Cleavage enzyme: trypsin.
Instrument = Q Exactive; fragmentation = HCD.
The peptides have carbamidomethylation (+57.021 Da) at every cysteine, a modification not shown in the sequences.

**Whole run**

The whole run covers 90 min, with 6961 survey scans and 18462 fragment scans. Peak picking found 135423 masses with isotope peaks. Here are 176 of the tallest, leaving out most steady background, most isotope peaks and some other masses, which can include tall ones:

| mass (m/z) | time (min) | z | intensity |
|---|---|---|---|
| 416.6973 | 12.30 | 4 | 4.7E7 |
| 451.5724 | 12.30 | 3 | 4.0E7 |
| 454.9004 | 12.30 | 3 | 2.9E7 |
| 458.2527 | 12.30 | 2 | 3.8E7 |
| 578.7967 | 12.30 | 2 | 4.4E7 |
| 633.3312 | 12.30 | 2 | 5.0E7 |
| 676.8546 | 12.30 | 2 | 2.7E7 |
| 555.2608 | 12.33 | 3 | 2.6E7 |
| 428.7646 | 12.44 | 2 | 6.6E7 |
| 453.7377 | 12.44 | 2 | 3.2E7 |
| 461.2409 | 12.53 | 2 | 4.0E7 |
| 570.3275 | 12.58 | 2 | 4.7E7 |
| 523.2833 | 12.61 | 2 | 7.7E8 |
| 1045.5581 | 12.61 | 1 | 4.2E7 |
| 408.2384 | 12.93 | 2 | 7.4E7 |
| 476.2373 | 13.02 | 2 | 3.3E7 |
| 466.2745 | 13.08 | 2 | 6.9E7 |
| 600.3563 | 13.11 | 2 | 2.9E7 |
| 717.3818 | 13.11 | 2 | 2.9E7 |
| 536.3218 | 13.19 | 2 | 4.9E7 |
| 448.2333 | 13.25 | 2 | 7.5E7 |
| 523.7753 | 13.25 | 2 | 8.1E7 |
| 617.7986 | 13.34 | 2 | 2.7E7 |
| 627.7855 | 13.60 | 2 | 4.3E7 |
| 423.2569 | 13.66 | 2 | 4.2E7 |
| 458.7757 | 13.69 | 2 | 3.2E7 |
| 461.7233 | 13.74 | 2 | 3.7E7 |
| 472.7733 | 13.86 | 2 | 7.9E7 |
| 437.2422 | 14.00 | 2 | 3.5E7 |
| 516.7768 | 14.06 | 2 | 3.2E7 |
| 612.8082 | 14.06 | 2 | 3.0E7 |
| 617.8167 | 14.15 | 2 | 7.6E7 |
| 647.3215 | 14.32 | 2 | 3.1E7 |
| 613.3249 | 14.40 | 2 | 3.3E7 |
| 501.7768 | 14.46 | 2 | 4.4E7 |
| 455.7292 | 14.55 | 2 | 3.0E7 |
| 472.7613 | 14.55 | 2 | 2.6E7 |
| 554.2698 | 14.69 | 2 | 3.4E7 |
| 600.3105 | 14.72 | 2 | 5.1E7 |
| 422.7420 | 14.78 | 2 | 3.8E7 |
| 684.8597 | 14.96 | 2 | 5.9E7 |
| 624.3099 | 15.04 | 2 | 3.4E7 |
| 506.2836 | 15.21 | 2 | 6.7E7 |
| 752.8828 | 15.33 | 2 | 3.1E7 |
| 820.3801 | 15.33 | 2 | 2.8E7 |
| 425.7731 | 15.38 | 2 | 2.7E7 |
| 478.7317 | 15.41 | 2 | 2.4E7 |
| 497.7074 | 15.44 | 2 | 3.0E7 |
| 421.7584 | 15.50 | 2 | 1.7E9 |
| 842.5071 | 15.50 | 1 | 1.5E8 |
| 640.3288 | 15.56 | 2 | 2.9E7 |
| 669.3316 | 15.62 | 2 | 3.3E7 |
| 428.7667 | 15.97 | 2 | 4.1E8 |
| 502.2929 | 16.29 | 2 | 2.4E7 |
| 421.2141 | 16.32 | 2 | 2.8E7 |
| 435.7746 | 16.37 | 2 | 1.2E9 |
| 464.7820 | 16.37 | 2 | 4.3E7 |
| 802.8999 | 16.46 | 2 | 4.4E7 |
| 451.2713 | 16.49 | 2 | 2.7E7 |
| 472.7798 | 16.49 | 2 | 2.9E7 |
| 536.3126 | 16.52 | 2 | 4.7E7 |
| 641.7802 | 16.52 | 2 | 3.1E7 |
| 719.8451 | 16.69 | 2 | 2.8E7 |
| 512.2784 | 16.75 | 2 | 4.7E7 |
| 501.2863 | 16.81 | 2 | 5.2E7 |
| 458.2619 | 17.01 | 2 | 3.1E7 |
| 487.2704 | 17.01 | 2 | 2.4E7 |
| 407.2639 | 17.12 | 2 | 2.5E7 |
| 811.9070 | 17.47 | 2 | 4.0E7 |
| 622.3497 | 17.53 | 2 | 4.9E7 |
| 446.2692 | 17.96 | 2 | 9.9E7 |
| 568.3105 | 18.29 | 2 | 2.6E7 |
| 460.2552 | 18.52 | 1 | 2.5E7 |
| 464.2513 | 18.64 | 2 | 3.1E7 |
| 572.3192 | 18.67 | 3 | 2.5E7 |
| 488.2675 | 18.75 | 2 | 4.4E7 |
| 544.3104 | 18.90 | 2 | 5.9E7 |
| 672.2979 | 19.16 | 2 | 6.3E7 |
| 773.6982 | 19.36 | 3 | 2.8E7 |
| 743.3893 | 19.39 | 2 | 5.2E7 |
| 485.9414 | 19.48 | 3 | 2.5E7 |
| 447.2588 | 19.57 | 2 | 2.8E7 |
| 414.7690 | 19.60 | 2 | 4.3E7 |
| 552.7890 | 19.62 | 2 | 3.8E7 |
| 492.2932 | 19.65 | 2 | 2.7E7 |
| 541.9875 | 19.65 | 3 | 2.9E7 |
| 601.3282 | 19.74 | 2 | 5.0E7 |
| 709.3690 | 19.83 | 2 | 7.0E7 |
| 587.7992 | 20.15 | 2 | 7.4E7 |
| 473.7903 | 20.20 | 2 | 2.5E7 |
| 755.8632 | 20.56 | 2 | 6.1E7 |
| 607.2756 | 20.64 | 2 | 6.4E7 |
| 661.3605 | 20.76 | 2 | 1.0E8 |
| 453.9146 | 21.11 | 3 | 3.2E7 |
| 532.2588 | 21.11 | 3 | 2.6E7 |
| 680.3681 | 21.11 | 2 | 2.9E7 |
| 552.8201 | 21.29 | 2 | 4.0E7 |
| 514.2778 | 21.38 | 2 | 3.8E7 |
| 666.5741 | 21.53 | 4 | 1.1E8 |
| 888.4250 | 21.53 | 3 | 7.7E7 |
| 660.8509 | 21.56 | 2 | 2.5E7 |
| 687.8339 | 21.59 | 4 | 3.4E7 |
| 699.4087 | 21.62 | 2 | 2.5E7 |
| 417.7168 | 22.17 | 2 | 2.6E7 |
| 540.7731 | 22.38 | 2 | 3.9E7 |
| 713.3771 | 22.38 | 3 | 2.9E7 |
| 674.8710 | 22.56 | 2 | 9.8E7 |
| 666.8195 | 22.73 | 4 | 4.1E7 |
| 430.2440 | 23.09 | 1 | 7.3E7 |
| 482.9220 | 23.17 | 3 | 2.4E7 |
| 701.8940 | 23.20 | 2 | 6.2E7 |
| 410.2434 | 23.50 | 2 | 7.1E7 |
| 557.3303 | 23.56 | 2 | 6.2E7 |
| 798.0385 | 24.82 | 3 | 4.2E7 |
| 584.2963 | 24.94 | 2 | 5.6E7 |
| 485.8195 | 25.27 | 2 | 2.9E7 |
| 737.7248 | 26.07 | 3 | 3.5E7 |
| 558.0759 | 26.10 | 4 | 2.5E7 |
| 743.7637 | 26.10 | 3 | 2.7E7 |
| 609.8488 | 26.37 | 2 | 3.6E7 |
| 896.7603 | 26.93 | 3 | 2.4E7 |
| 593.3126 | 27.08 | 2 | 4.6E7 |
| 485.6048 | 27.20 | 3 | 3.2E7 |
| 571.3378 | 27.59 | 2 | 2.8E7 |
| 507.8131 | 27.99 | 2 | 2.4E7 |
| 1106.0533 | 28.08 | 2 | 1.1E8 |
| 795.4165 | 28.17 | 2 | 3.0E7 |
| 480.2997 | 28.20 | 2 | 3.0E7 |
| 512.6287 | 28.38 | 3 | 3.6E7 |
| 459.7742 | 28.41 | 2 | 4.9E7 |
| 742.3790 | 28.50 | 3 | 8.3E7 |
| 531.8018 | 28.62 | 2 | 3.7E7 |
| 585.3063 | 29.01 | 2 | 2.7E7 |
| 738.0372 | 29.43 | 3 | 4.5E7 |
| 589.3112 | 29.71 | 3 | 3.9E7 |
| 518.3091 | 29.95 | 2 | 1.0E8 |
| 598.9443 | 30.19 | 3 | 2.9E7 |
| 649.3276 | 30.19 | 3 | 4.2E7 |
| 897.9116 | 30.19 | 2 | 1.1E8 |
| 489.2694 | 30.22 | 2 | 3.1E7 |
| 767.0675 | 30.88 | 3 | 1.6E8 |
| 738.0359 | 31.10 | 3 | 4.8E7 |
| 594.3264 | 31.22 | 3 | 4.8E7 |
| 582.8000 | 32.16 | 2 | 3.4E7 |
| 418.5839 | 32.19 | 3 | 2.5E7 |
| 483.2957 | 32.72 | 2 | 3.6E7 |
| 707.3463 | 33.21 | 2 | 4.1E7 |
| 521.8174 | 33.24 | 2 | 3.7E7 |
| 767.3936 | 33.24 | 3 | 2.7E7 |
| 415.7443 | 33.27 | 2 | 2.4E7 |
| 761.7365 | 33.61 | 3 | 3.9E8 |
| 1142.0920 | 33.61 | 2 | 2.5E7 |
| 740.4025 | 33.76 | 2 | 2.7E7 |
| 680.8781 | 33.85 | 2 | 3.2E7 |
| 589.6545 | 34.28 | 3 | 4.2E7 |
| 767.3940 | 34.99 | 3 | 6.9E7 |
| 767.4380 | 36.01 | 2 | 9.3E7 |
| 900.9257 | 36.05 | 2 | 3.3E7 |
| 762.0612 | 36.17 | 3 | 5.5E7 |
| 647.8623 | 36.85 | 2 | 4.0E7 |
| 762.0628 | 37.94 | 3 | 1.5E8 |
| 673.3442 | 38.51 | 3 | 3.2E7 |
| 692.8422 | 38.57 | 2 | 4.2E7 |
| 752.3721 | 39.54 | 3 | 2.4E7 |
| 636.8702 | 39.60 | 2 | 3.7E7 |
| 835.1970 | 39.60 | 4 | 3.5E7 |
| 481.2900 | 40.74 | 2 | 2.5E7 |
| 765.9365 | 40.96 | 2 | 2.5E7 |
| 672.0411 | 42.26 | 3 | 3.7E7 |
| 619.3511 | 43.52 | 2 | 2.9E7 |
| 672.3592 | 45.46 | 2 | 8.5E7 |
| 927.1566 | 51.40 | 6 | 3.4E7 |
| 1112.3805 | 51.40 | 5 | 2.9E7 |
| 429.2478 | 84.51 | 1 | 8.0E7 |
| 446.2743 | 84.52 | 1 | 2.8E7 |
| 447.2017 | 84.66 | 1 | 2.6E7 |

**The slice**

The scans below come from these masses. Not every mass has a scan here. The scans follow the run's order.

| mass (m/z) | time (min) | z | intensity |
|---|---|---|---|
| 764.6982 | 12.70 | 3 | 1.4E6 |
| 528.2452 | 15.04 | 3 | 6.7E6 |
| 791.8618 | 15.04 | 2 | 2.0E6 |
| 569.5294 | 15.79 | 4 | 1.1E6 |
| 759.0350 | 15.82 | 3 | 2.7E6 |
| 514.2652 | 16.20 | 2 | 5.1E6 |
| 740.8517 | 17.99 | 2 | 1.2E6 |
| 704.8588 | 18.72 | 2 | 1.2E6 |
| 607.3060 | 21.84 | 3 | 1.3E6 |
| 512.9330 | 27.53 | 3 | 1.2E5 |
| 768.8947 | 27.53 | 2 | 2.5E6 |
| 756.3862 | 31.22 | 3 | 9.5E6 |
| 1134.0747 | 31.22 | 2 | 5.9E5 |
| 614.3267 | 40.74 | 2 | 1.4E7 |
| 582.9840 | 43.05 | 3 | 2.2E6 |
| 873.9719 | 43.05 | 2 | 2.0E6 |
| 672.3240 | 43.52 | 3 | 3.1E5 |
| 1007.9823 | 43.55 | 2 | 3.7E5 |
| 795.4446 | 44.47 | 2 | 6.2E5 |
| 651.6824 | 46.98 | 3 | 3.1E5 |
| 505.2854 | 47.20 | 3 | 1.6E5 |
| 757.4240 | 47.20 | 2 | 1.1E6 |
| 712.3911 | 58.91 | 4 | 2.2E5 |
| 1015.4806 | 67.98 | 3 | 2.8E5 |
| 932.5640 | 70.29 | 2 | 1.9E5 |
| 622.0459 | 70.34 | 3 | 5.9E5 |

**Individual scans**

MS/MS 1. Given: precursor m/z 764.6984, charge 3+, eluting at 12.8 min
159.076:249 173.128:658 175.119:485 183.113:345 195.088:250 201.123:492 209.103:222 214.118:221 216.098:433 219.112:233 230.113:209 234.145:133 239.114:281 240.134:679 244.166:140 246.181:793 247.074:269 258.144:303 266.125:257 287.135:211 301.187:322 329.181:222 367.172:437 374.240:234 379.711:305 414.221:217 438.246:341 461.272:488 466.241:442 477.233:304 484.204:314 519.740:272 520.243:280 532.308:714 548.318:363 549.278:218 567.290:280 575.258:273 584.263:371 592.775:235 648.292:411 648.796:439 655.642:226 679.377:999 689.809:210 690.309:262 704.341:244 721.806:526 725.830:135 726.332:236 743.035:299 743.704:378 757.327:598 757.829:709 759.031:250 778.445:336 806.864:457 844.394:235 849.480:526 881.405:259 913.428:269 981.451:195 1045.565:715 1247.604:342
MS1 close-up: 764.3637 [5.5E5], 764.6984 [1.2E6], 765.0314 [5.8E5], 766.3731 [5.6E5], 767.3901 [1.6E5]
Assignment: VTGAHTYGGHGEQM(+15.99)AVFASQVK isolated at M+1
Est. probability: 0.99
Labelled peaks:
- 246.181: y2+
- 374.240: y3+
- 461.272: y4+
- 532.308: y5+
- 679.377: y6+
- 778.445: y7+
- 849.480: y8+
- 913.428: y17++
- 201.123: b2+
- 258.144: b3+
- 329.181: b4+
- 466.241: b5+
- 567.290: b6+
- 844.394: b9+
- 981.451: b10+
- 519.740: b11++
- 584.263: b12++
- 648.292: b13++
- 721.806: b14++
- 757.327: b15++
- 806.864: b16++
- 183.113: b2-H2O+
- 240.134: b3-H2O+
- 549.278: b6-H2O+
- 575.258: b12-H2O++
- 173.128: a2+
- 301.187: a4+
- 438.246: a5+
- 743.035: parent-CH4SO+++
- 159.076: int. TG
- 195.088: int. GH
- 209.103: int. AH
- 216.098: int. SQ
- 219.112: int. FA
- 230.113: int. TGA
- 239.114: int. HT
- 266.125: int. GAH
- 287.135: int. ASQ
- 367.172: int. TGAH
- 520.243: b11++ isotope
- 648.796: b13++ isotope
- 757.829: b15++ isotope

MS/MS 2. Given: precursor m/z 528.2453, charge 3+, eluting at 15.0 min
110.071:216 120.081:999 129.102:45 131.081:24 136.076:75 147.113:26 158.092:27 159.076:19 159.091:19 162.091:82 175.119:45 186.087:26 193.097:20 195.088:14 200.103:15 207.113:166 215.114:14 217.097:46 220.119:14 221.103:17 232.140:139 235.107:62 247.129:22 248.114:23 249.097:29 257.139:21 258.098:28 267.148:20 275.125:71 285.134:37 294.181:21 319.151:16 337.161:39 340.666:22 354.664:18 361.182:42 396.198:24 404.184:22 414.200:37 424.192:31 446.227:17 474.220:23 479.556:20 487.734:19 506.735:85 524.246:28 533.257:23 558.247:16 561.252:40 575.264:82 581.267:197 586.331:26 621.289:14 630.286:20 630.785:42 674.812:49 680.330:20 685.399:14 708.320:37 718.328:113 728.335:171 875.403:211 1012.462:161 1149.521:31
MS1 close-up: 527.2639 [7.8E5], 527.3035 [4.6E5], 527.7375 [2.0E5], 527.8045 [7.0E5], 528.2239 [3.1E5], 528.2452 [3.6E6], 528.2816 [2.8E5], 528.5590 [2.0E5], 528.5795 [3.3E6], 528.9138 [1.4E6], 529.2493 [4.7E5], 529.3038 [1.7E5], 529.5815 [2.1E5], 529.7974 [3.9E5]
Assignment: FSAQHHFFGYEGR
Est. probability: 0.99
Labelled peaks:
- 175.119: y1+
- 232.140: y2+
- 361.182: y3+
- 524.246: y4+
- 581.267: y5+
- 728.335: y6+
- 875.403: y7+
- 1012.462: y8+
- 506.735: y8++
- 1149.521: y9+
- 575.264: y9++
- 674.812: y11++
- 718.328: y12++
- 235.107: b2+
- 708.320: b6+
- 354.664: b6++
- 158.092: y1-NH3+
- 215.114: y2-NH3+
- 630.286: y10-H2O++
- 630.785: y10-NH3++
- 217.097: b2-H2O+
- 207.113: a2+
- 680.330: a6+
- 131.081: int. SA-CO
- 159.076: int. SA
- 200.103: int. AQ
- 247.129: int. HH-CO
- 257.139: int. HF-CO
- 275.125: int. HH
- 285.134: int. HF
- 337.161: int. AQH
- 424.192: int. SAQH
- 474.220: int. AQHH
- 110.071: Imm-H
- 120.081: Imm-F
- 136.076: Imm-Y

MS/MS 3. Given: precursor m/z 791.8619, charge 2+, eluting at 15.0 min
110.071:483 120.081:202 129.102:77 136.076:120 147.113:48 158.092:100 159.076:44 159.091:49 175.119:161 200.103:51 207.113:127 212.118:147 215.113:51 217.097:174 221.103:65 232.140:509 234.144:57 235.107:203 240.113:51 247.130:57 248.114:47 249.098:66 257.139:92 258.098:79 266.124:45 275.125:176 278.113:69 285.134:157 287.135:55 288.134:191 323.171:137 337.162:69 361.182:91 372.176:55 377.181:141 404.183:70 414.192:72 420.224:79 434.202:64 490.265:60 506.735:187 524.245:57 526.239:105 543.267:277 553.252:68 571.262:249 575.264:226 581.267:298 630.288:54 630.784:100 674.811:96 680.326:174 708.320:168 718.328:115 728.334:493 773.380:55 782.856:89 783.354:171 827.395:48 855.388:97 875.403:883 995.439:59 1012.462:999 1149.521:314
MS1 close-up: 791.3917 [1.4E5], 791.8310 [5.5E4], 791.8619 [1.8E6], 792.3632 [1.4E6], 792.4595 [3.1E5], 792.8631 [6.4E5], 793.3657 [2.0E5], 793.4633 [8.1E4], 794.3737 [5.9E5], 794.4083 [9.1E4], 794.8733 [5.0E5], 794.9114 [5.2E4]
The same neutral mass as scan 2, at another charge and at about the same time. Recurring here: scan 2's y6+, y7+, y8+, y8++, y9+, y9++, y11++ and y12++.
Assignment: FSAQHHFFGYEGR
Est. probability: 0.99
Labelled peaks:
- 175.119: y1+
- 232.140: y2+
- 361.182: y3+
- 524.245: y4+
- 581.267: y5+
- 728.334: y6+
- 875.403: y7+
- 1012.462: y8+
- 506.735: y8++
- 1149.521: y9+
- 575.264: y9++
- 674.811: y11++
- 718.328: y12++
- 235.107: b2+
- 434.202: b4+
- 571.262: b5+
- 708.320: b6+
- 855.388: b7+
- 158.092: y1-NH3+
- 215.113: y2-NH3+
- 995.439: y8-NH3+
- 630.288: y10-H2O++
- 630.784: y10-NH3++
- 217.097: b2-H2O+
- 288.134: b3-H2O+
- 553.252: b5-H2O+
- 207.113: a2+
- 543.267: a5+
- 680.326: a6+
- 827.395: a7+
- 782.856: parent-H2O++
- 783.354: parent-NH3++
- 159.076: int. SA
- 200.103: int. AQ
- 247.130: int. HH-CO
- 257.139: int. HF-CO
- 266.124: int. QH
- 275.125: int. HH
- 285.134: int. HF
- 287.135: int. SAQ
- 337.162: int. AQH
- 110.071: Imm-H
- 120.081: Imm-F
- 136.076: Imm-Y

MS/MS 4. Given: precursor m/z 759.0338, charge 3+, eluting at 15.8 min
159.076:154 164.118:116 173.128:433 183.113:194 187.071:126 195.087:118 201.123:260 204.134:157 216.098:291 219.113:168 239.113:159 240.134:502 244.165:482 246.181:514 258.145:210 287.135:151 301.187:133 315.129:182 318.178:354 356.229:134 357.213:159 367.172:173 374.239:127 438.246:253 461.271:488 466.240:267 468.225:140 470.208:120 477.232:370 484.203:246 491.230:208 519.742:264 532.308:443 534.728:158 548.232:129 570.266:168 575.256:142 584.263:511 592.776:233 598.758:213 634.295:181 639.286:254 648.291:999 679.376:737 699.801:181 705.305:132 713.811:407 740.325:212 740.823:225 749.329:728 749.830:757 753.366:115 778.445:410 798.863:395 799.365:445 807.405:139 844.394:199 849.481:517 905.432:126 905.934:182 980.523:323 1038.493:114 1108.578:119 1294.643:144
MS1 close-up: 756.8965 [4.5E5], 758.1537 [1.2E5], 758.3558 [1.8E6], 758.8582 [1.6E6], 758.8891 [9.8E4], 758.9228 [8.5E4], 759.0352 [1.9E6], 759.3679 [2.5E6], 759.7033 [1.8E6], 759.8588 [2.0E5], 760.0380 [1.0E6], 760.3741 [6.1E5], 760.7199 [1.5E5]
Assignment: VTGAHTYGGHGEQMAVFASQVK
Est. probability: 0.99
Labelled peaks:
- 246.181: y2+
- 374.239: y3+
- 461.271: y4+
- 532.308: y5+
- 679.376: y6+
- 778.445: y7+
- 849.481: y8+
- 980.523: y9+
- 1108.578: y10+
- 1294.643: y12+
- 905.432: y17++
- 201.123: b2+
- 258.145: b3+
- 466.240: b5+
- 844.394: b9+
- 491.230: b10++
- 519.742: b11++
- 584.263: b12++
- 648.291: b13++
- 713.811: b14++
- 749.329: b15++
- 798.863: b16++
- 356.229: y3-H2O+
- 357.213: y3-NH3+
- 183.113: b2-H2O+
- 240.134: b3-H2O+
- 575.256: b12-H2O++
- 639.286: b13-H2O++
- 705.305: b14-NH3++
- 740.325: b15-H2O++
- 740.823: b15-NH3++
- 173.128: a2+
- 438.246: a5+
- 753.366: parent-NH3+++
- 159.076: int. TG
- 187.071: int. GE
- 195.087: int. GH
- 216.098: int. SQ
- 219.113: int. FA
- 239.113: int. HT
- 287.135: int. ASQ
- 315.129: int. GEQ
- 318.178: int. AVF
- 367.172: int. TGAH
- 749.830: b15++ isotope
- 799.365: b16++ isotope
- 905.934: y17++ isotope

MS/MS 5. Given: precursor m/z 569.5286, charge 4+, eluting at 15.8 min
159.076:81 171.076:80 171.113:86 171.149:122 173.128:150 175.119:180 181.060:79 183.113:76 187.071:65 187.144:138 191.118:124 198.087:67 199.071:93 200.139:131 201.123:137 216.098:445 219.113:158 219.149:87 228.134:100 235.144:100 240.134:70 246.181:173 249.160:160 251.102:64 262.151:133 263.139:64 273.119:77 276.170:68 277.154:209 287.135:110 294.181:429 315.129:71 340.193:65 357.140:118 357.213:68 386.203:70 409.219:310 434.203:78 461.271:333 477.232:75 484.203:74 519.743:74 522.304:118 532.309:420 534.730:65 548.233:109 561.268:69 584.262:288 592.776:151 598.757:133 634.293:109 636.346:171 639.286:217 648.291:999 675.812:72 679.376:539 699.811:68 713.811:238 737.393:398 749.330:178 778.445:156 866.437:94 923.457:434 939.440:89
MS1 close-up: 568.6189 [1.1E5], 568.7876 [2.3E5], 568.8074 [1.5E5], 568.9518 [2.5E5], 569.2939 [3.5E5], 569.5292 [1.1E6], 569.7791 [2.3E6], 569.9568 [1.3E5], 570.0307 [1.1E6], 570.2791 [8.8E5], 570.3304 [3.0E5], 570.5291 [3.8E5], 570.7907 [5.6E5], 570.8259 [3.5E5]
Same neutral mass as scan 4, at another charge and at about the same time. The peaks in common include scan 4's b13++, b14++, b15++, y2+, y4+, y5+, y6+ and y7+.
Assignment: VTGAHTYGGHGEQMAVFASQVK
Est. probability: 0.90
Labelled peaks:
- 246.181: y2+
- 461.271: y4+
- 532.309: y5+
- 679.376: y6+
- 340.193: y6++
- 778.445: y7+
- 201.123: b2+
- 519.743: b11++
- 584.262: b12++
- 648.291: b13++
- 713.811: b14++
- 749.330: b15++
- 357.213: y3-NH3+
- 183.113: b2-H2O+
- 240.134: b3-H2O+
- 639.286: b13-H2O++
- 173.128: a2+
- 287.135: int. ASQ
- 315.129: int. GEQ
- 386.203: int. ASQV
- 434.203: int. FASQ

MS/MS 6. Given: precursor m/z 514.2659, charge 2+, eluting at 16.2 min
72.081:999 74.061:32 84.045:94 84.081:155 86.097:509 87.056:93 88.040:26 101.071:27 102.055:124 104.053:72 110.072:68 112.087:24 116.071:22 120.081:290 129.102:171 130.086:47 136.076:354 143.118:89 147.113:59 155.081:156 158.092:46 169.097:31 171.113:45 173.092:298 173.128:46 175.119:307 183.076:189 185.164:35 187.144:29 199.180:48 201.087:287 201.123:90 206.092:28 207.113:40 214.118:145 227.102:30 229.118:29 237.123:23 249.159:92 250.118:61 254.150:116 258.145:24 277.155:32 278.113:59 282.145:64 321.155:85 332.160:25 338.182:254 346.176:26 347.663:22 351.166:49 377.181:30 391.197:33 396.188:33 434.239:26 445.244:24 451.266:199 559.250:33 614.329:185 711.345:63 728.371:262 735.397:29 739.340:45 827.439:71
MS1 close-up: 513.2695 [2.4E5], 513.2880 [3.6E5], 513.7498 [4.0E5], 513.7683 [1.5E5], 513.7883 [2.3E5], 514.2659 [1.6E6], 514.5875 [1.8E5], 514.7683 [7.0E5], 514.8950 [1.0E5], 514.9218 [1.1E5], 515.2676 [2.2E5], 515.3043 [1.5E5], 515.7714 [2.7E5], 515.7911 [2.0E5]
Assignment: EAVNYIYR
Est. probability: 0.99
Labelled peaks:
- 175.119: y1+
- 338.182: y2+
- 451.266: y3+
- 614.329: y4+
- 728.371: y5+
- 827.439: y6+
- 201.087: b2+
- 158.092: y1-NH3+
- 321.155: y2-NH3+
- 434.239: y3-NH3+
- 711.345: y5-NH3+
- 183.076: b2-H2O+
- 282.145: b3-H2O+
- 396.188: b4-H2O+
- 559.250: b5-H2O+
- 102.055: a1+
- 173.092: a2+
- 143.118: int. AV-CO
- 171.113: int. AV
- 214.118: int. VN
- 249.159: int. YI-CO
- 250.118: int. NY-CO
- 277.155: int. YI
- 278.113: int. NY
- 377.181: int. VNY
- 391.197: int. NYI
- 72.081: Imm-V
- 84.045: Imm-E-H2O
- 86.097: Imm-L/I
- 87.056: Imm-N
- 112.087: Imm-R-NH3
- 136.076: Imm-Y

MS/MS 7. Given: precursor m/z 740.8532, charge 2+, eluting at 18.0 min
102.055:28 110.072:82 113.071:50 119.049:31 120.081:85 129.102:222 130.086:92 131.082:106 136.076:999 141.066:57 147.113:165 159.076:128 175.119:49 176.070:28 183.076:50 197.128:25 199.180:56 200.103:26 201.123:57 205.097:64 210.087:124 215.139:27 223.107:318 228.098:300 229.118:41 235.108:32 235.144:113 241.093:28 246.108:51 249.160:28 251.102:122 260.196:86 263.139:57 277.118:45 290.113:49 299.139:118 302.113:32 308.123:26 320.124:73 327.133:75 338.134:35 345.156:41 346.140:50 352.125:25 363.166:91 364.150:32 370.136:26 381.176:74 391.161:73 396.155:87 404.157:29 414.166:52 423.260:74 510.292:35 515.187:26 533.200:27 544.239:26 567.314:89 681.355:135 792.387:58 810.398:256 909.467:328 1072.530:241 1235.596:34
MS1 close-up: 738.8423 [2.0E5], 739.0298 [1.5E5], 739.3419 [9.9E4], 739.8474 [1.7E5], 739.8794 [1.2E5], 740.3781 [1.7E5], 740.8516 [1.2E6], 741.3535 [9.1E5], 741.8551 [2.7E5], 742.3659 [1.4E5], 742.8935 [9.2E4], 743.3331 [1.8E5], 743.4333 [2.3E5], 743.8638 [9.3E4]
Assignment: ASSYYVENGSYLK
Est. probability: 0.99
Labelled peaks:
- 147.113: y1+
- 260.196: y2+
- 423.260: y3+
- 510.292: y4+
- 567.314: y5+
- 681.355: y6+
- 810.398: y7+
- 909.467: y8+
- 1072.530: y9+
- 1235.596: y10+
- 159.076: b2+
- 246.108: b3+
- 129.102: y1-H2O+
- 130.086: y1-NH3+
- 792.387: y7-H2O+
- 141.066: b2-H2O+
- 228.098: b3-H2O+
- 391.161: b4-H2O+
- 131.082: a2+
- 201.123: int. VE-CO
- 223.107: int. SY-CO
- 229.118: int. VE
- 235.144: int. YV-CO
- 251.102: int. SY
- 263.139: int. YV
- 290.113: int. GSY-H2O
- 299.139: int. YY-CO
- 308.123: int. GSY
- 320.124: int. SSY-H2O
- 327.133: int. YY
- 338.134: int. SSY
- 396.155: int. SYY-H2O
- 414.166: int. SYY
- 102.055: Imm-E
- 136.076: Imm-Y

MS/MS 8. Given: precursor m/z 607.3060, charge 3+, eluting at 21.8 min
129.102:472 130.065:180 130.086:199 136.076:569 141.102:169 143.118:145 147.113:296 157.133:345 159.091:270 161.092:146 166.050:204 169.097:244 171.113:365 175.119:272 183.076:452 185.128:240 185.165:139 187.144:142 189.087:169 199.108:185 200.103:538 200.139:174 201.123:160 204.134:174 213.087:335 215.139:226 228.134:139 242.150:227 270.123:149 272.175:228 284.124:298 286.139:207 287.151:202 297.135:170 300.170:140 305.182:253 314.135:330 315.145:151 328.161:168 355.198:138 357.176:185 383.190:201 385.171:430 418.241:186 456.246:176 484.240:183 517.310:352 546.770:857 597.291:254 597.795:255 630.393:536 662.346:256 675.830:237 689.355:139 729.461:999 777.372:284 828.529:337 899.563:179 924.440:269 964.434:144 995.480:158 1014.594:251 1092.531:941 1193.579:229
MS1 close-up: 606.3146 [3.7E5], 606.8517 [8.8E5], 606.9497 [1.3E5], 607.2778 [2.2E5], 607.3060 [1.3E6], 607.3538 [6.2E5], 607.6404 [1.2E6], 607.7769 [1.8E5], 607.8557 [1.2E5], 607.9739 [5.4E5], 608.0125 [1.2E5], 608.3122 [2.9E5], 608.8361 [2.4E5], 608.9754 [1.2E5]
Assignment: AQQWLTPAFDEETRK
Est. probability: 0.99
Labelled peaks:
- 147.113: y1+
- 662.346: y5+
- 777.372: y6+
- 924.440: y7+
- 995.480: y8+
- 1092.531: y9+
- 546.770: y9++
- 1193.579: y10+
- 597.291: y10++
- 200.103: b2+
- 328.161: b3+
- 129.102: y1-H2O+
- 130.086: y1-NH3+
- 183.076: b2-NH3+
- 300.170: a3+
- 159.091: Imm-W
- 597.795: y10++ isotope

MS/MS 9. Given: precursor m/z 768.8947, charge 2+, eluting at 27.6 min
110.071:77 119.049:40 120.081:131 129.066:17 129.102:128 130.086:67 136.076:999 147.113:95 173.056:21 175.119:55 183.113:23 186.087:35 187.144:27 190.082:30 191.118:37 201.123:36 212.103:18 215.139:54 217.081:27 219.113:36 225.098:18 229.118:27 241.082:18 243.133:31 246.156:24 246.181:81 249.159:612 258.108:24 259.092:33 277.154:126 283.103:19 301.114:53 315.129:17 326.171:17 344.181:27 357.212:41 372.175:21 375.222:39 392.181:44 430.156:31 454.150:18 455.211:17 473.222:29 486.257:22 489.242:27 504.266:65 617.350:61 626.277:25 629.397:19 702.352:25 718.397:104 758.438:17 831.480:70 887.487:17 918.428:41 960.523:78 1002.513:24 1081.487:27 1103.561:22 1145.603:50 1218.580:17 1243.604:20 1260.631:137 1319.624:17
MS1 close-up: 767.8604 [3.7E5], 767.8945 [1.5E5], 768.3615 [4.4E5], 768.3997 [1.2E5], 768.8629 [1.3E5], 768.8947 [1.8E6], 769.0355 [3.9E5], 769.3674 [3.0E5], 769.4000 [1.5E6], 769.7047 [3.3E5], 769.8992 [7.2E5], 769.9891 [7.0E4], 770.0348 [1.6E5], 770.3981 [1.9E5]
Assignment: YLDGQELTIDEIK
Est. probability: 0.98
Labelled peaks:
- 147.113: y1+
- 504.266: y4+
- 617.350: y5+
- 718.397: y6+
- 831.480: y7+
- 960.523: y8+
- 1145.603: y10+
- 1260.631: y11+
- 277.154: b2+
- 392.181: b3+
- 129.102: y1-H2O+
- 130.086: y1-NH3+
- 486.257: y4-H2O+
- 1243.604: y11-NH3+
- 249.159: a2+
- 173.056: int. DG
- 186.087: int. GQ
- 187.144: int. LT-CO
- 201.123: int. LD-CO
- 215.139: int. LT
- 229.118: int. LD
- 243.133: int. EL
- 258.108: int. QE
- 301.114: int. DGQ
- 315.129: int. GQE
- 326.171: int. ELT-H2O
- 344.181: int. ELT
- 430.156: int. DGQE
- 136.076: Imm-Y
Likely co-fragmented peptide: KLEQFMFGATAYSENVNEAR [z=3] - y1+ 175.119, y2+ 246.156, y4+ 489.242, y6+ 702.352, y8+ 918.428, y9+ 1081.487

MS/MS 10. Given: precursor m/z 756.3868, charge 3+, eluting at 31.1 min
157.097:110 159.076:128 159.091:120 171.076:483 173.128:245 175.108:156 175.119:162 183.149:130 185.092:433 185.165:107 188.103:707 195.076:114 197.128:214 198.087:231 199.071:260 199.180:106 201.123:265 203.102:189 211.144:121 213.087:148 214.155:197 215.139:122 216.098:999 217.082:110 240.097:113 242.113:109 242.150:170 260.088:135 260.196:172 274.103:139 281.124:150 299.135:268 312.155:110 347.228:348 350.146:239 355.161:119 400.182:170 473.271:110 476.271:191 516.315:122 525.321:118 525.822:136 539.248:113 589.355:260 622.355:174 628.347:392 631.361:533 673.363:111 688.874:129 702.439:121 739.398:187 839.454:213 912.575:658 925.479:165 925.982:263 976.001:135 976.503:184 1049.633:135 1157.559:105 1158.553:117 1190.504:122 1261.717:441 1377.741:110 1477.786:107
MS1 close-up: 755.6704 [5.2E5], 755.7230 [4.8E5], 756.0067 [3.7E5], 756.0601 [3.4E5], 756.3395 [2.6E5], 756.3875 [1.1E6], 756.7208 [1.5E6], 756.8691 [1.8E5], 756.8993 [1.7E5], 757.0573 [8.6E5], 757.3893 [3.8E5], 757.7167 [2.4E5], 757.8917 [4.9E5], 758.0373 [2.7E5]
Assignment: NTTTGDSLTDPDHPLILESLK
Est. probability: 0.99
Labelled peaks:
- 260.196: y2+
- 347.228: y3+
- 476.271: y4+
- 589.355: y5+
- 702.439: y6+
- 912.575: y8+
- 1049.633: y9+
- 525.321: y9++
- 1261.717: y11+
- 631.361: y11++
- 688.874: y12++
- 1477.786: y13+
- 739.398: y13++
- 839.454: y15++
- 925.479: y17++
- 976.001: y18++
- 216.098: b2+
- 516.315: y9-H2O++
- 622.355: y11-H2O++
- 198.087: b2-H2O+
- 199.071: b2-NH3+
- 299.135: b3-H2O+
- 400.182: b4-H2O+
- 188.103: a2+
- 159.076: int. TG
- 173.128: int. SL-CO
- 175.108: int. TT-CO
- 183.149: int. PL-CO
- 185.092: int. DP-CO
- 197.128: int. LT-H2O
- 201.123: int. SL
- 203.102: int. TT
- 211.144: int. PL
- 213.087: int. DP
- 215.139: int. LT
- 217.082: int. TD
- 260.088: int. GDS
- 274.103: int. TGD
- 350.146: int. PDH
- 673.363: int. PDHPLI
- 525.822: y9++ isotope
- 925.982: y17++ isotope
- 976.503: y18++ isotope

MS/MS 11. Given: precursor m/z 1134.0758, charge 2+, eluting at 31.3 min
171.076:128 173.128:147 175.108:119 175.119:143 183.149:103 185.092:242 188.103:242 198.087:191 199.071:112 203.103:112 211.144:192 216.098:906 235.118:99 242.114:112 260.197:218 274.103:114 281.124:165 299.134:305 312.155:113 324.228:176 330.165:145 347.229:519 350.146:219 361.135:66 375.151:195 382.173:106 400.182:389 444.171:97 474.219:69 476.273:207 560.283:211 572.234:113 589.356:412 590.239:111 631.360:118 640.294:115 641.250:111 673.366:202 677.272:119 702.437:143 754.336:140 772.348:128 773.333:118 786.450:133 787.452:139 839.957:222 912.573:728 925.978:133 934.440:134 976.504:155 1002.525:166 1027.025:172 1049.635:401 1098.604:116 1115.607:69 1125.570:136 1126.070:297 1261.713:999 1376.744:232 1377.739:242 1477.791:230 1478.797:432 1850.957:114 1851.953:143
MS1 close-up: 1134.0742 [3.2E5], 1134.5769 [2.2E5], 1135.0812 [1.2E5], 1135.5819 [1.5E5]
The same neutral mass as scan 10, at another charge and at about the same time. Recurring here: that scan's y4+, y5+, y6+, y8+, y9+, y11+, y11++ and y13+.
Assignment: NTTTGDSLTDPDHPLILESLK
Est. probability: 0.99
Labelled peaks:
- 260.197: y2+
- 347.229: y3+
- 476.273: y4+
- 589.356: y5+
- 702.437: y6+
- 912.573: y8+
- 1049.635: y9+
- 1261.713: y11+
- 631.360: y11++
- 1376.744: y12+
- 1477.791: y13+
- 216.098: b2+
- 590.239: b6+
- 677.272: b7+
- 198.087: b2-H2O+
- 199.071: b2-NH3+
- 299.134: b3-H2O+
- 400.182: b4-H2O+
- 572.234: b6-H2O+
- 772.348: b8-H2O+
- 773.333: b8-NH3+
- 188.103: a2+
- 1125.570: parent-NH3++
- 175.108: int. TT-CO
- 183.149: int. PL-CO
- 185.092: int. TT-H2O
- 203.103: int. TT
- 211.144: int. PL
- 235.118: int. HP
- 274.103: int. TGD
- 312.155: int. LTD-H2O
- 324.228: int. PLI
- 330.165: int. LTD
- 350.146: int. PDH
- 361.135: int. TGDS
- 375.151: int. TTGD
- 560.283: int. PDHPL
- 673.366: int. PDHPLI
- 1126.070: parent-NH3++ isotope
- 1377.739: y12+ isotope

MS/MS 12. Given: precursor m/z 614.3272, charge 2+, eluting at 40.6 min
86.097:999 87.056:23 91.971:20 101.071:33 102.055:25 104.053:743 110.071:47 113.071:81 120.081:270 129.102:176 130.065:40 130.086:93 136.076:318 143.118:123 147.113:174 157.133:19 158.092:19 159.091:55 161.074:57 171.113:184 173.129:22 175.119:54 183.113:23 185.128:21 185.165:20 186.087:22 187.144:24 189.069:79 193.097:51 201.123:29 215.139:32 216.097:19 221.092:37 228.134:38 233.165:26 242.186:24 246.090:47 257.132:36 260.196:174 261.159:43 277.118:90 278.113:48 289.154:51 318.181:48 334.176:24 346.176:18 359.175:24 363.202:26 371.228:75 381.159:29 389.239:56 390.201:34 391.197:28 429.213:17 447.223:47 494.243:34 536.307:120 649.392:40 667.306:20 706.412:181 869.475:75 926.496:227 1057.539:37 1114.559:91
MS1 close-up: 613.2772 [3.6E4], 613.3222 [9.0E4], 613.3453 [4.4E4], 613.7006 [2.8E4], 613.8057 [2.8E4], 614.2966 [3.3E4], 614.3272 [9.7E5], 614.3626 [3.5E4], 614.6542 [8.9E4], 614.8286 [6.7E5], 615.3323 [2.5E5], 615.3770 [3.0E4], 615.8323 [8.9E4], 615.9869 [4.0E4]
Assignment: LGMGYGLFELK
Est. probability: 0.99
Labelled peaks:
- 147.113: y1+
- 260.196: y2+
- 389.239: y3+
- 536.307: y4+
- 649.392: y5+
- 706.412: y6+
- 869.475: y7+
- 926.496: y8+
- 1057.539: y9+
- 1114.559: y10+
- 171.113: b2+
- 359.175: b4+
- 129.102: y1-H2O+
- 130.086: y1-NH3+
- 242.186: y2-H2O+
- 371.228: y3-H2O+
- 143.118: a2+
- 161.074: int. GM-CO
- 189.069: int. GM
- 193.097: int. GY-CO
- 221.092: int. GY
- 233.165: int. LF-CO
- 246.090: int. GMG
- 261.159: int. LF
- 277.118: int. FE
- 278.113: int. GYG
- 318.181: int. GLF
- 334.176: int. YGL
- 390.201: int. LFE
- 391.197: int. GYGL
- 447.223: int. GLFE
- 86.097: Imm-L/I
- 102.055: Imm-E
- 104.053: Imm-M
- 120.081: Imm-F
- 136.076: Imm-Y

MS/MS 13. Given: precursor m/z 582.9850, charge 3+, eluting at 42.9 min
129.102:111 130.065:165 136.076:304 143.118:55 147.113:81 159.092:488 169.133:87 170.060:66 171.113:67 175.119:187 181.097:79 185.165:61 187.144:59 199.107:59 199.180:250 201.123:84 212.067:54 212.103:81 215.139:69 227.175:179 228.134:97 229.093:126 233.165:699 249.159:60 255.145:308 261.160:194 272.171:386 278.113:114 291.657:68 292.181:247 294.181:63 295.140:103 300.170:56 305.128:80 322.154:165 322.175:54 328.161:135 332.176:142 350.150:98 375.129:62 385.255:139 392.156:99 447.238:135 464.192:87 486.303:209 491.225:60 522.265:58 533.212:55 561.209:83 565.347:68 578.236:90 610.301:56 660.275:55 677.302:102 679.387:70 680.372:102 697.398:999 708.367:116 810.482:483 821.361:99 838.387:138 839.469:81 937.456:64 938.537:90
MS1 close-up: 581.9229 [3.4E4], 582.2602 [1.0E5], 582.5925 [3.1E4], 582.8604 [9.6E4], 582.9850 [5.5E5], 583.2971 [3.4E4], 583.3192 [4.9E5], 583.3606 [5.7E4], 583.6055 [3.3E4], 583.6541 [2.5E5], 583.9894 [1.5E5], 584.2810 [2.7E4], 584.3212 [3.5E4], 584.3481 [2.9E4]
Assignment: FIWYNNVINPTLPR
Est. probability: 0.99
Labelled peaks:
- 175.119: y1+
- 272.171: y2+
- 385.255: y3+
- 486.303: y4+
- 292.181: y5++
- 697.398: y6+
- 810.482: y7+
- 261.160: b2+
- 447.238: b3+
- 610.301: b4+
- 838.387: b6+
- 937.456: b7+
- 255.145: y2-NH3+
- 565.347: y5-H2O+
- 679.387: y6-H2O+
- 680.372: y6-NH3+
- 821.361: b6-NH3+
- 233.165: a2+
- 171.113: int. PT-CO
- 181.097: int. PT-H2O
- 187.144: int. TL-CO
- 199.107: int. PT
- 212.103: int. NP
- 215.139: int. TL
- 228.134: int. IN
- 229.093: int. NN
- 278.113: int. YN
- 300.170: int. IW
- 322.154: int. WY-CO
- 328.161: int. NNV
- 350.150: int. WY
- 392.156: int. YNN
- 464.192: int. WYN
- 491.225: int. YNNV
- 578.236: int. WYNN
- 136.076: Imm-Y
- 159.092: Imm-W

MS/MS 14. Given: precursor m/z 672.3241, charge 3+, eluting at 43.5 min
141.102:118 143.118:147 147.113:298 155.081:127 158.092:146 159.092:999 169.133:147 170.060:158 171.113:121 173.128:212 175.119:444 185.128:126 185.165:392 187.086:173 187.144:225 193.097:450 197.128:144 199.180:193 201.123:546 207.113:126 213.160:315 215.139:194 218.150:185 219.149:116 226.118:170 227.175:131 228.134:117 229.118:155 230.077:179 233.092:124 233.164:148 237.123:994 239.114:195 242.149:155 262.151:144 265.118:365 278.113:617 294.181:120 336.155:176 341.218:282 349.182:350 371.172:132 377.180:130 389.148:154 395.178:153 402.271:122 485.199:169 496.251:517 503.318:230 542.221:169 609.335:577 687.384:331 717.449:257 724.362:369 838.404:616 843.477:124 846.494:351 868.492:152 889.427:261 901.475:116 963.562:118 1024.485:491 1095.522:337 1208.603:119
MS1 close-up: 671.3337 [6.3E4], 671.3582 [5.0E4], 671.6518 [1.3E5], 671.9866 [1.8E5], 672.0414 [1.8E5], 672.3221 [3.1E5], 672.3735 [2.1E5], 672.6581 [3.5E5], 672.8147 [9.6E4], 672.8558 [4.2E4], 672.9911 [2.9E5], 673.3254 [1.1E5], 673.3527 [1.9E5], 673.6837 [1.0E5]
Assignment: TYAANNATLAWNDLFSSR
Est. probability: 0.99
Labelled peaks:
- 175.119: y1+
- 262.151: y2+
- 349.182: y3+
- 496.251: y4+
- 609.335: y5+
- 724.362: y6+
- 838.404: y7+
- 1024.485: y8+
- 1095.522: y9+
- 1208.603: y10+
- 265.118: b2+
- 336.155: b3+
- 158.092: y1-NH3+
- 237.123: a2+
- 185.128: int. LA
- 187.144: int. TL-CO
- 197.128: int. TL-H2O
- 201.123: int. DL-CO
- 215.139: int. TL
- 229.118: int. DL
- 230.077: int. ND
- 159.092: Imm-W

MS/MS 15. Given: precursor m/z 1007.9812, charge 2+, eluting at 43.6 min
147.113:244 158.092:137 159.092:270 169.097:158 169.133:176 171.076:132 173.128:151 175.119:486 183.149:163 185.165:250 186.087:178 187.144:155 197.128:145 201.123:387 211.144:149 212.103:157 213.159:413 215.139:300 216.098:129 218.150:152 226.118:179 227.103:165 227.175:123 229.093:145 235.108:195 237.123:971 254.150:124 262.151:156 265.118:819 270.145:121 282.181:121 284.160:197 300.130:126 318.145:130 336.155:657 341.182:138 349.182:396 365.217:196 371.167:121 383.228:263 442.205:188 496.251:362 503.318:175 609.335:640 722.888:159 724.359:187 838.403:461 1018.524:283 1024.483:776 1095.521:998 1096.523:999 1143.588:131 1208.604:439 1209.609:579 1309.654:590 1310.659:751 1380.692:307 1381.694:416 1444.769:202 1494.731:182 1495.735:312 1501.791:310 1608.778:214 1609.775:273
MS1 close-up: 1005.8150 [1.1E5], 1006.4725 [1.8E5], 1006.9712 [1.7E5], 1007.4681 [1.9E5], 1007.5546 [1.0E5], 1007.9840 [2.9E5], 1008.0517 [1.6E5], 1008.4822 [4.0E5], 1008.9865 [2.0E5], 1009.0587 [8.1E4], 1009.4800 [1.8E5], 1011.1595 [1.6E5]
The same neutral mass as scan 14, at another charge and at about the same time. Shared peaks include scan 14's y3+, y4+, y5+, y6+, y7+, y8+, y9+ and y10+.
Assignment: TYAANNATLAWNDLFSSR
Est. probability: 0.90
Labelled peaks:
- 175.119: y1+
- 262.151: y2+
- 349.182: y3+
- 496.251: y4+
- 609.335: y5+
- 724.359: y6+
- 838.403: y7+
- 1024.483: y8+
- 1095.521: y9+
- 1208.604: y10+
- 1309.654: y11+
- 1380.692: y12+
- 1494.731: y13+
- 1608.778: y14+
- 265.118: b2+
- 336.155: b3+
- 158.092: y1-NH3+
- 318.145: b3-H2O+
- 237.123: a2+
- 186.087: int. AN
- 187.144: int. TL-CO
- 197.128: int. TL-H2O
- 215.139: int. TL
- 229.093: int. NN
- 235.108: int. YA
- 300.130: int. ANN
- 371.167: int. AANN
- 159.092: Imm-W
- 1096.523: y9+ isotope
- 1209.609: y10+ isotope
- 1310.659: y11+ isotope
- 1381.694: y12+ isotope
- 1495.735: y13+ isotope
- 1609.775: y14+ isotope

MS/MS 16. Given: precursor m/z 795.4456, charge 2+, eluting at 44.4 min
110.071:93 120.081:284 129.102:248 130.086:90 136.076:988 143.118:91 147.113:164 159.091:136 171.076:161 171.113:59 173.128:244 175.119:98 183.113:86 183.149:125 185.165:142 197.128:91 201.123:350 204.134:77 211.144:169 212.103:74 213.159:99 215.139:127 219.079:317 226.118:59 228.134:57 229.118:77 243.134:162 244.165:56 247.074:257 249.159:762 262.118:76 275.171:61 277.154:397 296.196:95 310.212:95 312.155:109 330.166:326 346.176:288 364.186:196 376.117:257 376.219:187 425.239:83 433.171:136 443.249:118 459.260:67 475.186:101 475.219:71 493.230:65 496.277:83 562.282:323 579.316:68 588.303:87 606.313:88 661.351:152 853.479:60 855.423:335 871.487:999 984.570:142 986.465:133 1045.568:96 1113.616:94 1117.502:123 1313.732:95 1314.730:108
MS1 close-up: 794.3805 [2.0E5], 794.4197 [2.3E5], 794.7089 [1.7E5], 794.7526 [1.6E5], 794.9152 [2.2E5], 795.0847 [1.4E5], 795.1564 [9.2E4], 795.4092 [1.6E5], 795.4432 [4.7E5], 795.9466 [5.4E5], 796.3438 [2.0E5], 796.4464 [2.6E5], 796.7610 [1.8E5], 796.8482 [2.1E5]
Assignment: no peptide assigned

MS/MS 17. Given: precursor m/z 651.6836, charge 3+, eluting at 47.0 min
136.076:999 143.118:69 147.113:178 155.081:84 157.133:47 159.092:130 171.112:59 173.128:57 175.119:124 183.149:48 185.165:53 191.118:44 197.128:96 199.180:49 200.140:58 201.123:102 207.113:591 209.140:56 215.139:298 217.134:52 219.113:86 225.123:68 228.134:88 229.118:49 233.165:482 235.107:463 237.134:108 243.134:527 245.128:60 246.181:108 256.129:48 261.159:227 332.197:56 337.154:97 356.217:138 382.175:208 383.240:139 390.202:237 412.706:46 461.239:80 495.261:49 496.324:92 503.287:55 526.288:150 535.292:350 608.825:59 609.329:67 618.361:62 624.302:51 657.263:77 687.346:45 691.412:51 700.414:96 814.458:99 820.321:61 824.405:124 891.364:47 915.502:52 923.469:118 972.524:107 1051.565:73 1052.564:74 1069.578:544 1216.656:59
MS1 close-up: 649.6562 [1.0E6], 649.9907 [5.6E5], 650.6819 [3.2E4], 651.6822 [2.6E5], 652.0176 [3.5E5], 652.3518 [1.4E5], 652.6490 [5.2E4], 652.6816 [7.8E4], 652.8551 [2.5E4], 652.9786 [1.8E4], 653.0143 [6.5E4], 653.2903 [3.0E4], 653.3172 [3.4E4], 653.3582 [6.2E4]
Assignment: YAFIELFPGTNGFLHVK
Est. probability: 0.99
Labelled peaks:
- 147.113: y1+
- 246.181: y2+
- 383.240: y3+
- 496.324: y4+
- 700.414: y6+
- 814.458: y7+
- 915.502: y8+
- 972.524: y9+
- 1069.578: y10+
- 535.292: y10++
- 1216.656: y11+
- 608.825: y11++
- 235.107: b2+
- 382.175: b3+
- 495.261: b4+
- 624.302: b5+
- 1051.565: y10-H2O+
- 526.288: y10-H2O++
- 207.113: a2+
- 155.081: int. PG
- 191.118: int. AF-CO
- 209.140: int. HV-CO
- 215.139: int. IE-CO
- 217.134: int. FP-CO
- 219.113: int. AF
- 225.123: int. IE-H2O
- 233.165: int. FI-CO
- 237.134: int. HV
- 243.134: int. IE
- 245.128: int. FP
- 256.129: int. PGT
- 261.159: int. FI
- 332.197: int. AFI
- 356.217: int. IEL
- 390.202: int. FIE
- 461.239: int. AFIE
- 503.287: int. FIEL
- 136.076: Imm-Y
- 609.329: y11++ isotope
- 1052.564: y10-H2O+ isotope

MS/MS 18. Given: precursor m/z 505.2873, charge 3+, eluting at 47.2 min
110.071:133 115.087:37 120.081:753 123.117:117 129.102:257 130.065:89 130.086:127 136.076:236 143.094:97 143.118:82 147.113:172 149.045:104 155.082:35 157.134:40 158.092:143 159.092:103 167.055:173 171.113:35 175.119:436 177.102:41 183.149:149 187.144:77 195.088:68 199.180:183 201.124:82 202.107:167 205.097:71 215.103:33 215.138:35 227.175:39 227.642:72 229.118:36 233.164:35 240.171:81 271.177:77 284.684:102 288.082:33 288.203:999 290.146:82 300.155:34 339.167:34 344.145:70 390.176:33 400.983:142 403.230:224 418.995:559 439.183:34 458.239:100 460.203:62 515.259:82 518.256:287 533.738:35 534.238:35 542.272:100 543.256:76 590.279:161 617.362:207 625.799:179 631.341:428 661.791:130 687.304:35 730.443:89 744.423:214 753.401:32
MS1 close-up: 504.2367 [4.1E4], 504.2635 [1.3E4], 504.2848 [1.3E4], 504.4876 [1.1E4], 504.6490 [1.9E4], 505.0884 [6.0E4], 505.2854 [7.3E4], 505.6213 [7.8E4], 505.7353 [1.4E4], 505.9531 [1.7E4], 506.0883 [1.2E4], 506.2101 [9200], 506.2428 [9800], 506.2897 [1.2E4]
Assignment: FGQGLGPILLDDLR
Est. probability: 0.99
Labelled peaks:
- 175.119: y1+
- 288.203: y2+
- 403.230: y3+
- 518.256: y4+
- 631.341: y5+
- 744.423: y6+
- 205.097: b2+
- 390.176: b4+
- 158.092: y1-NH3+
- 271.177: y2-NH3+
- 542.272: b6-H2O+
- 543.256: b6-NH3+
- 177.102: a2+
- 143.118: int. GL-CO
- 155.082: int. GP
- 171.113: int. GL
- 199.180: int. IL-CO
- 201.124: int. LD-CO
- 227.175: int. IL
- 229.118: int. LD
- 344.145: int. LDD
- 120.081: Imm-F

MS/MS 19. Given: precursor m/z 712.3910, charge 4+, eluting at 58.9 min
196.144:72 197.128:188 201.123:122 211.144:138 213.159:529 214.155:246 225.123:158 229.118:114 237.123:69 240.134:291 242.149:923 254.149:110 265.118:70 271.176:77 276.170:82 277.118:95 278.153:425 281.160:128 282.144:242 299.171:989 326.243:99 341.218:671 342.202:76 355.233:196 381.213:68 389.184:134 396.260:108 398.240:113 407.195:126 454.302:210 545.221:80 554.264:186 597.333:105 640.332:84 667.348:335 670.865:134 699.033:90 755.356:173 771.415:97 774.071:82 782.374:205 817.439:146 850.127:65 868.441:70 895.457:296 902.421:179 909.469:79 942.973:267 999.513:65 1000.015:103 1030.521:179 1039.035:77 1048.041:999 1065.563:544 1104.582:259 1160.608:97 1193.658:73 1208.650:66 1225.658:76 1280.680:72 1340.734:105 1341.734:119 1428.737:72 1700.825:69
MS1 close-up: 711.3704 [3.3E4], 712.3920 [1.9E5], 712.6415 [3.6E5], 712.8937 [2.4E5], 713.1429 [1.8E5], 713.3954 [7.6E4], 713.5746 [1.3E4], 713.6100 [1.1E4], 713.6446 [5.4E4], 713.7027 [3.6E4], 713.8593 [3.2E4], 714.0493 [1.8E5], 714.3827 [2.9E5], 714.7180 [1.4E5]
Assignment: NAIVIQLPIGKEDDFKGIIDLFEMK
Est. probability: 0.99
Labelled peaks:
- 278.153: y2+
- 407.195: y3+
- 554.264: y4+
- 667.348: y5+
- 782.374: y6+
- 895.457: y7+
- 1065.563: y9+
- 1193.658: y10+
- 597.333: y10++
- 1340.734: y11+
- 670.865: y11++
- 942.973: y16++
- 999.513: y17++
- 1048.041: y18++
- 699.033: y18+++
- 1104.582: y19++
- 850.127: y22+++
- 299.171: b3+
- 398.240: b4+
- 389.184: y3-H2O+
- 1039.035: y18-H2O++
- 281.160: b3-H2O+
- 282.144: b3-NH3+
- 381.213: b4-NH3+
- 271.176: a3+
- 201.123: int. ID-CO
- 211.144: int. LP
- 213.159: int. IV
- 214.155: int. IQ-CO
- 229.118: int. ID
- 242.149: int. IQ
- 276.170: int. FK
- 277.118: int. FE
- 326.243: int. IVI
- 341.218: int. VIQ
- 342.202: int. IID
- 355.233: int. IQL
- 396.260: int. PIGK
- 454.302: int. IVIQ
- 640.332: int. PIGKED
- 1000.015: y17++ isotope
- 1341.734: y11+ isotope

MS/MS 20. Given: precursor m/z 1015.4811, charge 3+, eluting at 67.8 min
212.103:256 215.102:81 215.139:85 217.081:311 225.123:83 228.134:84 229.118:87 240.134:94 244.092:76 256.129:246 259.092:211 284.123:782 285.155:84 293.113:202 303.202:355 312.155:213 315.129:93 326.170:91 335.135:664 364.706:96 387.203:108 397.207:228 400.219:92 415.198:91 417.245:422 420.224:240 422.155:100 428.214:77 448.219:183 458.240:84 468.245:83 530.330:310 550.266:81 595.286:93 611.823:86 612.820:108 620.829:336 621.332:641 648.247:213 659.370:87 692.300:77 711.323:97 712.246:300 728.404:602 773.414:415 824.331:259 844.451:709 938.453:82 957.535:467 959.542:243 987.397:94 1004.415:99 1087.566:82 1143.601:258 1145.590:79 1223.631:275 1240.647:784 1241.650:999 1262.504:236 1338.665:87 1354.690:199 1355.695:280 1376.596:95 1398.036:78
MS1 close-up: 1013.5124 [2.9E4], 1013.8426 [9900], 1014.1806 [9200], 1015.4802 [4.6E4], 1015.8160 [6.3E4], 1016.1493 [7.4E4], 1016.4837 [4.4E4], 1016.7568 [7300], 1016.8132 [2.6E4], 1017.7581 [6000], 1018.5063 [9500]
Assignment: YGNLFDMYEEITDVNPGELANEINGVK
Est. probability: 0.99
Labelled peaks:
- 303.202: y3+
- 417.245: y4+
- 530.330: y5+
- 659.370: y6+
- 773.414: y7+
- 844.451: y8+
- 957.535: y9+
- 1143.601: y11+
- 1240.647: y12+
- 620.829: y12++
- 1354.690: y13+
- 335.135: b3+
- 448.219: b4+
- 595.286: b5+
- 1004.415: b8+
- 1262.504: b10+
- 400.219: y4-NH3+
- 1223.631: y12-NH3+
- 611.823: y12-H2O++
- 692.300: b6-H2O+
- 824.331: b7-NH3+
- 987.397: b8-NH3+
- 420.224: a4+
- 212.103: int. NP
- 215.102: int. DV
- 215.139: int. IT
- 217.081: int. TD
- 228.134: int. NL
- 244.092: int. NE
- 259.092: int. EE
- 284.123: int. PGE
- 285.155: int. GNL
- 293.113: int. YE
- 315.129: int. ANE
- 397.207: int. PGEL
- 422.155: int. YEE
- 428.214: int. ELAN
- 468.245: int. PGELA
- 1241.650: y12+ isotope
- 1355.695: y13+ isotope

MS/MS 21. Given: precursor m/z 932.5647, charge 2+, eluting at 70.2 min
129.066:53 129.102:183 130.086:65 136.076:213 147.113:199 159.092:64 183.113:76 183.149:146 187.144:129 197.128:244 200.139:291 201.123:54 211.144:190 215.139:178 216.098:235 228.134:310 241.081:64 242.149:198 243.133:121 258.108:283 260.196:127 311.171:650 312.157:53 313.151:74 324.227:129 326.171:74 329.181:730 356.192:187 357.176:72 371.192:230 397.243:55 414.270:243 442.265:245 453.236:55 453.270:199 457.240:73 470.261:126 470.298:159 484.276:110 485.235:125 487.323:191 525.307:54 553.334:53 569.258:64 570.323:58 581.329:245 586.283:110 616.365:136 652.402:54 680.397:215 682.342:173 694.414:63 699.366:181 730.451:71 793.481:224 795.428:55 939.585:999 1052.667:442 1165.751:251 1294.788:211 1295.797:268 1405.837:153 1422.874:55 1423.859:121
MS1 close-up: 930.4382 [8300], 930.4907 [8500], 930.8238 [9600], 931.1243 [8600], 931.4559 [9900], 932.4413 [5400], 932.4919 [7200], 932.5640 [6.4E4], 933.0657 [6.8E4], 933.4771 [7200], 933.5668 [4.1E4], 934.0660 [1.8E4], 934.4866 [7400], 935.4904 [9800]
Assignment: not identified

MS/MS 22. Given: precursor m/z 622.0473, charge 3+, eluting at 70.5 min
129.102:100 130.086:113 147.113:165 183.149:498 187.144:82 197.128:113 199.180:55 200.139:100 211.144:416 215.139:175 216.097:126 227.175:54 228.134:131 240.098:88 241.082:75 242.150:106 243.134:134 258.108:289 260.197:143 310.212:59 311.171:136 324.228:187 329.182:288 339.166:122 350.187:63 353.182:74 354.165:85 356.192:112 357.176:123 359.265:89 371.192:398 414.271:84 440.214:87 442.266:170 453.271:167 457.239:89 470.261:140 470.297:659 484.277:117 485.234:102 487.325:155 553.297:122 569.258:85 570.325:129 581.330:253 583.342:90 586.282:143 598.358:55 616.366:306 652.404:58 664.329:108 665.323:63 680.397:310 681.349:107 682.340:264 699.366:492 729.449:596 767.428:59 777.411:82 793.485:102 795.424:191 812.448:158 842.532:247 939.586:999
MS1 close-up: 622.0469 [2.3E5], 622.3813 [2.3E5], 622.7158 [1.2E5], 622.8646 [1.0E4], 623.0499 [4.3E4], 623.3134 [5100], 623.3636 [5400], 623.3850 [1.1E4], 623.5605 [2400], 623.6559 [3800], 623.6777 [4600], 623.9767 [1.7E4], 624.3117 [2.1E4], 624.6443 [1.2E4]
Assignment: unassigned

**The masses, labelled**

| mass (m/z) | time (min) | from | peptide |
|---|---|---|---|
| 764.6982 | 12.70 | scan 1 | VTGAHTYGGHGEQM(+15.99)AVFASQVK isolated at M+1 |
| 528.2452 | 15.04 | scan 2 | FSAQHHFFGYEGR |
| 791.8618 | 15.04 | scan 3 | FSAQHHFFGYEGR |
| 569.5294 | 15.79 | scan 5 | VTGAHTYGGHGEQMAVFASQVK |
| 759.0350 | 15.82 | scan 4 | VTGAHTYGGHGEQMAVFASQVK |
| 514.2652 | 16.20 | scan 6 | EAVNYIYR |
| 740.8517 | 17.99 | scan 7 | ASSYYVENGSYLK |
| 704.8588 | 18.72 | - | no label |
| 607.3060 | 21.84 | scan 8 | AQQWLTPAFDEETRK |
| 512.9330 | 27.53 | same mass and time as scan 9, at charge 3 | YLDGQELTIDEIK |
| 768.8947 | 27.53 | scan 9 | YLDGQELTIDEIK |
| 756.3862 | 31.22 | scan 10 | NTTTGDSLTDPDHPLILESLK |
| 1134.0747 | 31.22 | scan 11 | NTTTGDSLTDPDHPLILESLK |
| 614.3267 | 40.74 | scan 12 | LGMGYGLFELK |
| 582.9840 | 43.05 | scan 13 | FIWYNNVINPTLPR |
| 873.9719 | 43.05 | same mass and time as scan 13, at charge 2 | FIWYNNVINPTLPR |
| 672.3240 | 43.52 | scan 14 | TYAANNATLAWNDLFSSR |
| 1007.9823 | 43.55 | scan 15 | TYAANNATLAWNDLFSSR |
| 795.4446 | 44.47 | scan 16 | no label |
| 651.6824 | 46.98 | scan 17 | YAFIELFPGTNGFLHVK |
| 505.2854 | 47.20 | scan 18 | FGQGLGPILLDDLR |
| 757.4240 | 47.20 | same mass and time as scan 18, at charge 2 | FGQGLGPILLDDLR |
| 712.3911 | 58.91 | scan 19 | NAIVIQLPIGKEDDFKGIIDLFEMK |
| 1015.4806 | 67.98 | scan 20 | YGNLFDMYEEITDVNPGELANEINGVK |
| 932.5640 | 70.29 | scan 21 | no label |
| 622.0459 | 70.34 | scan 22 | no label |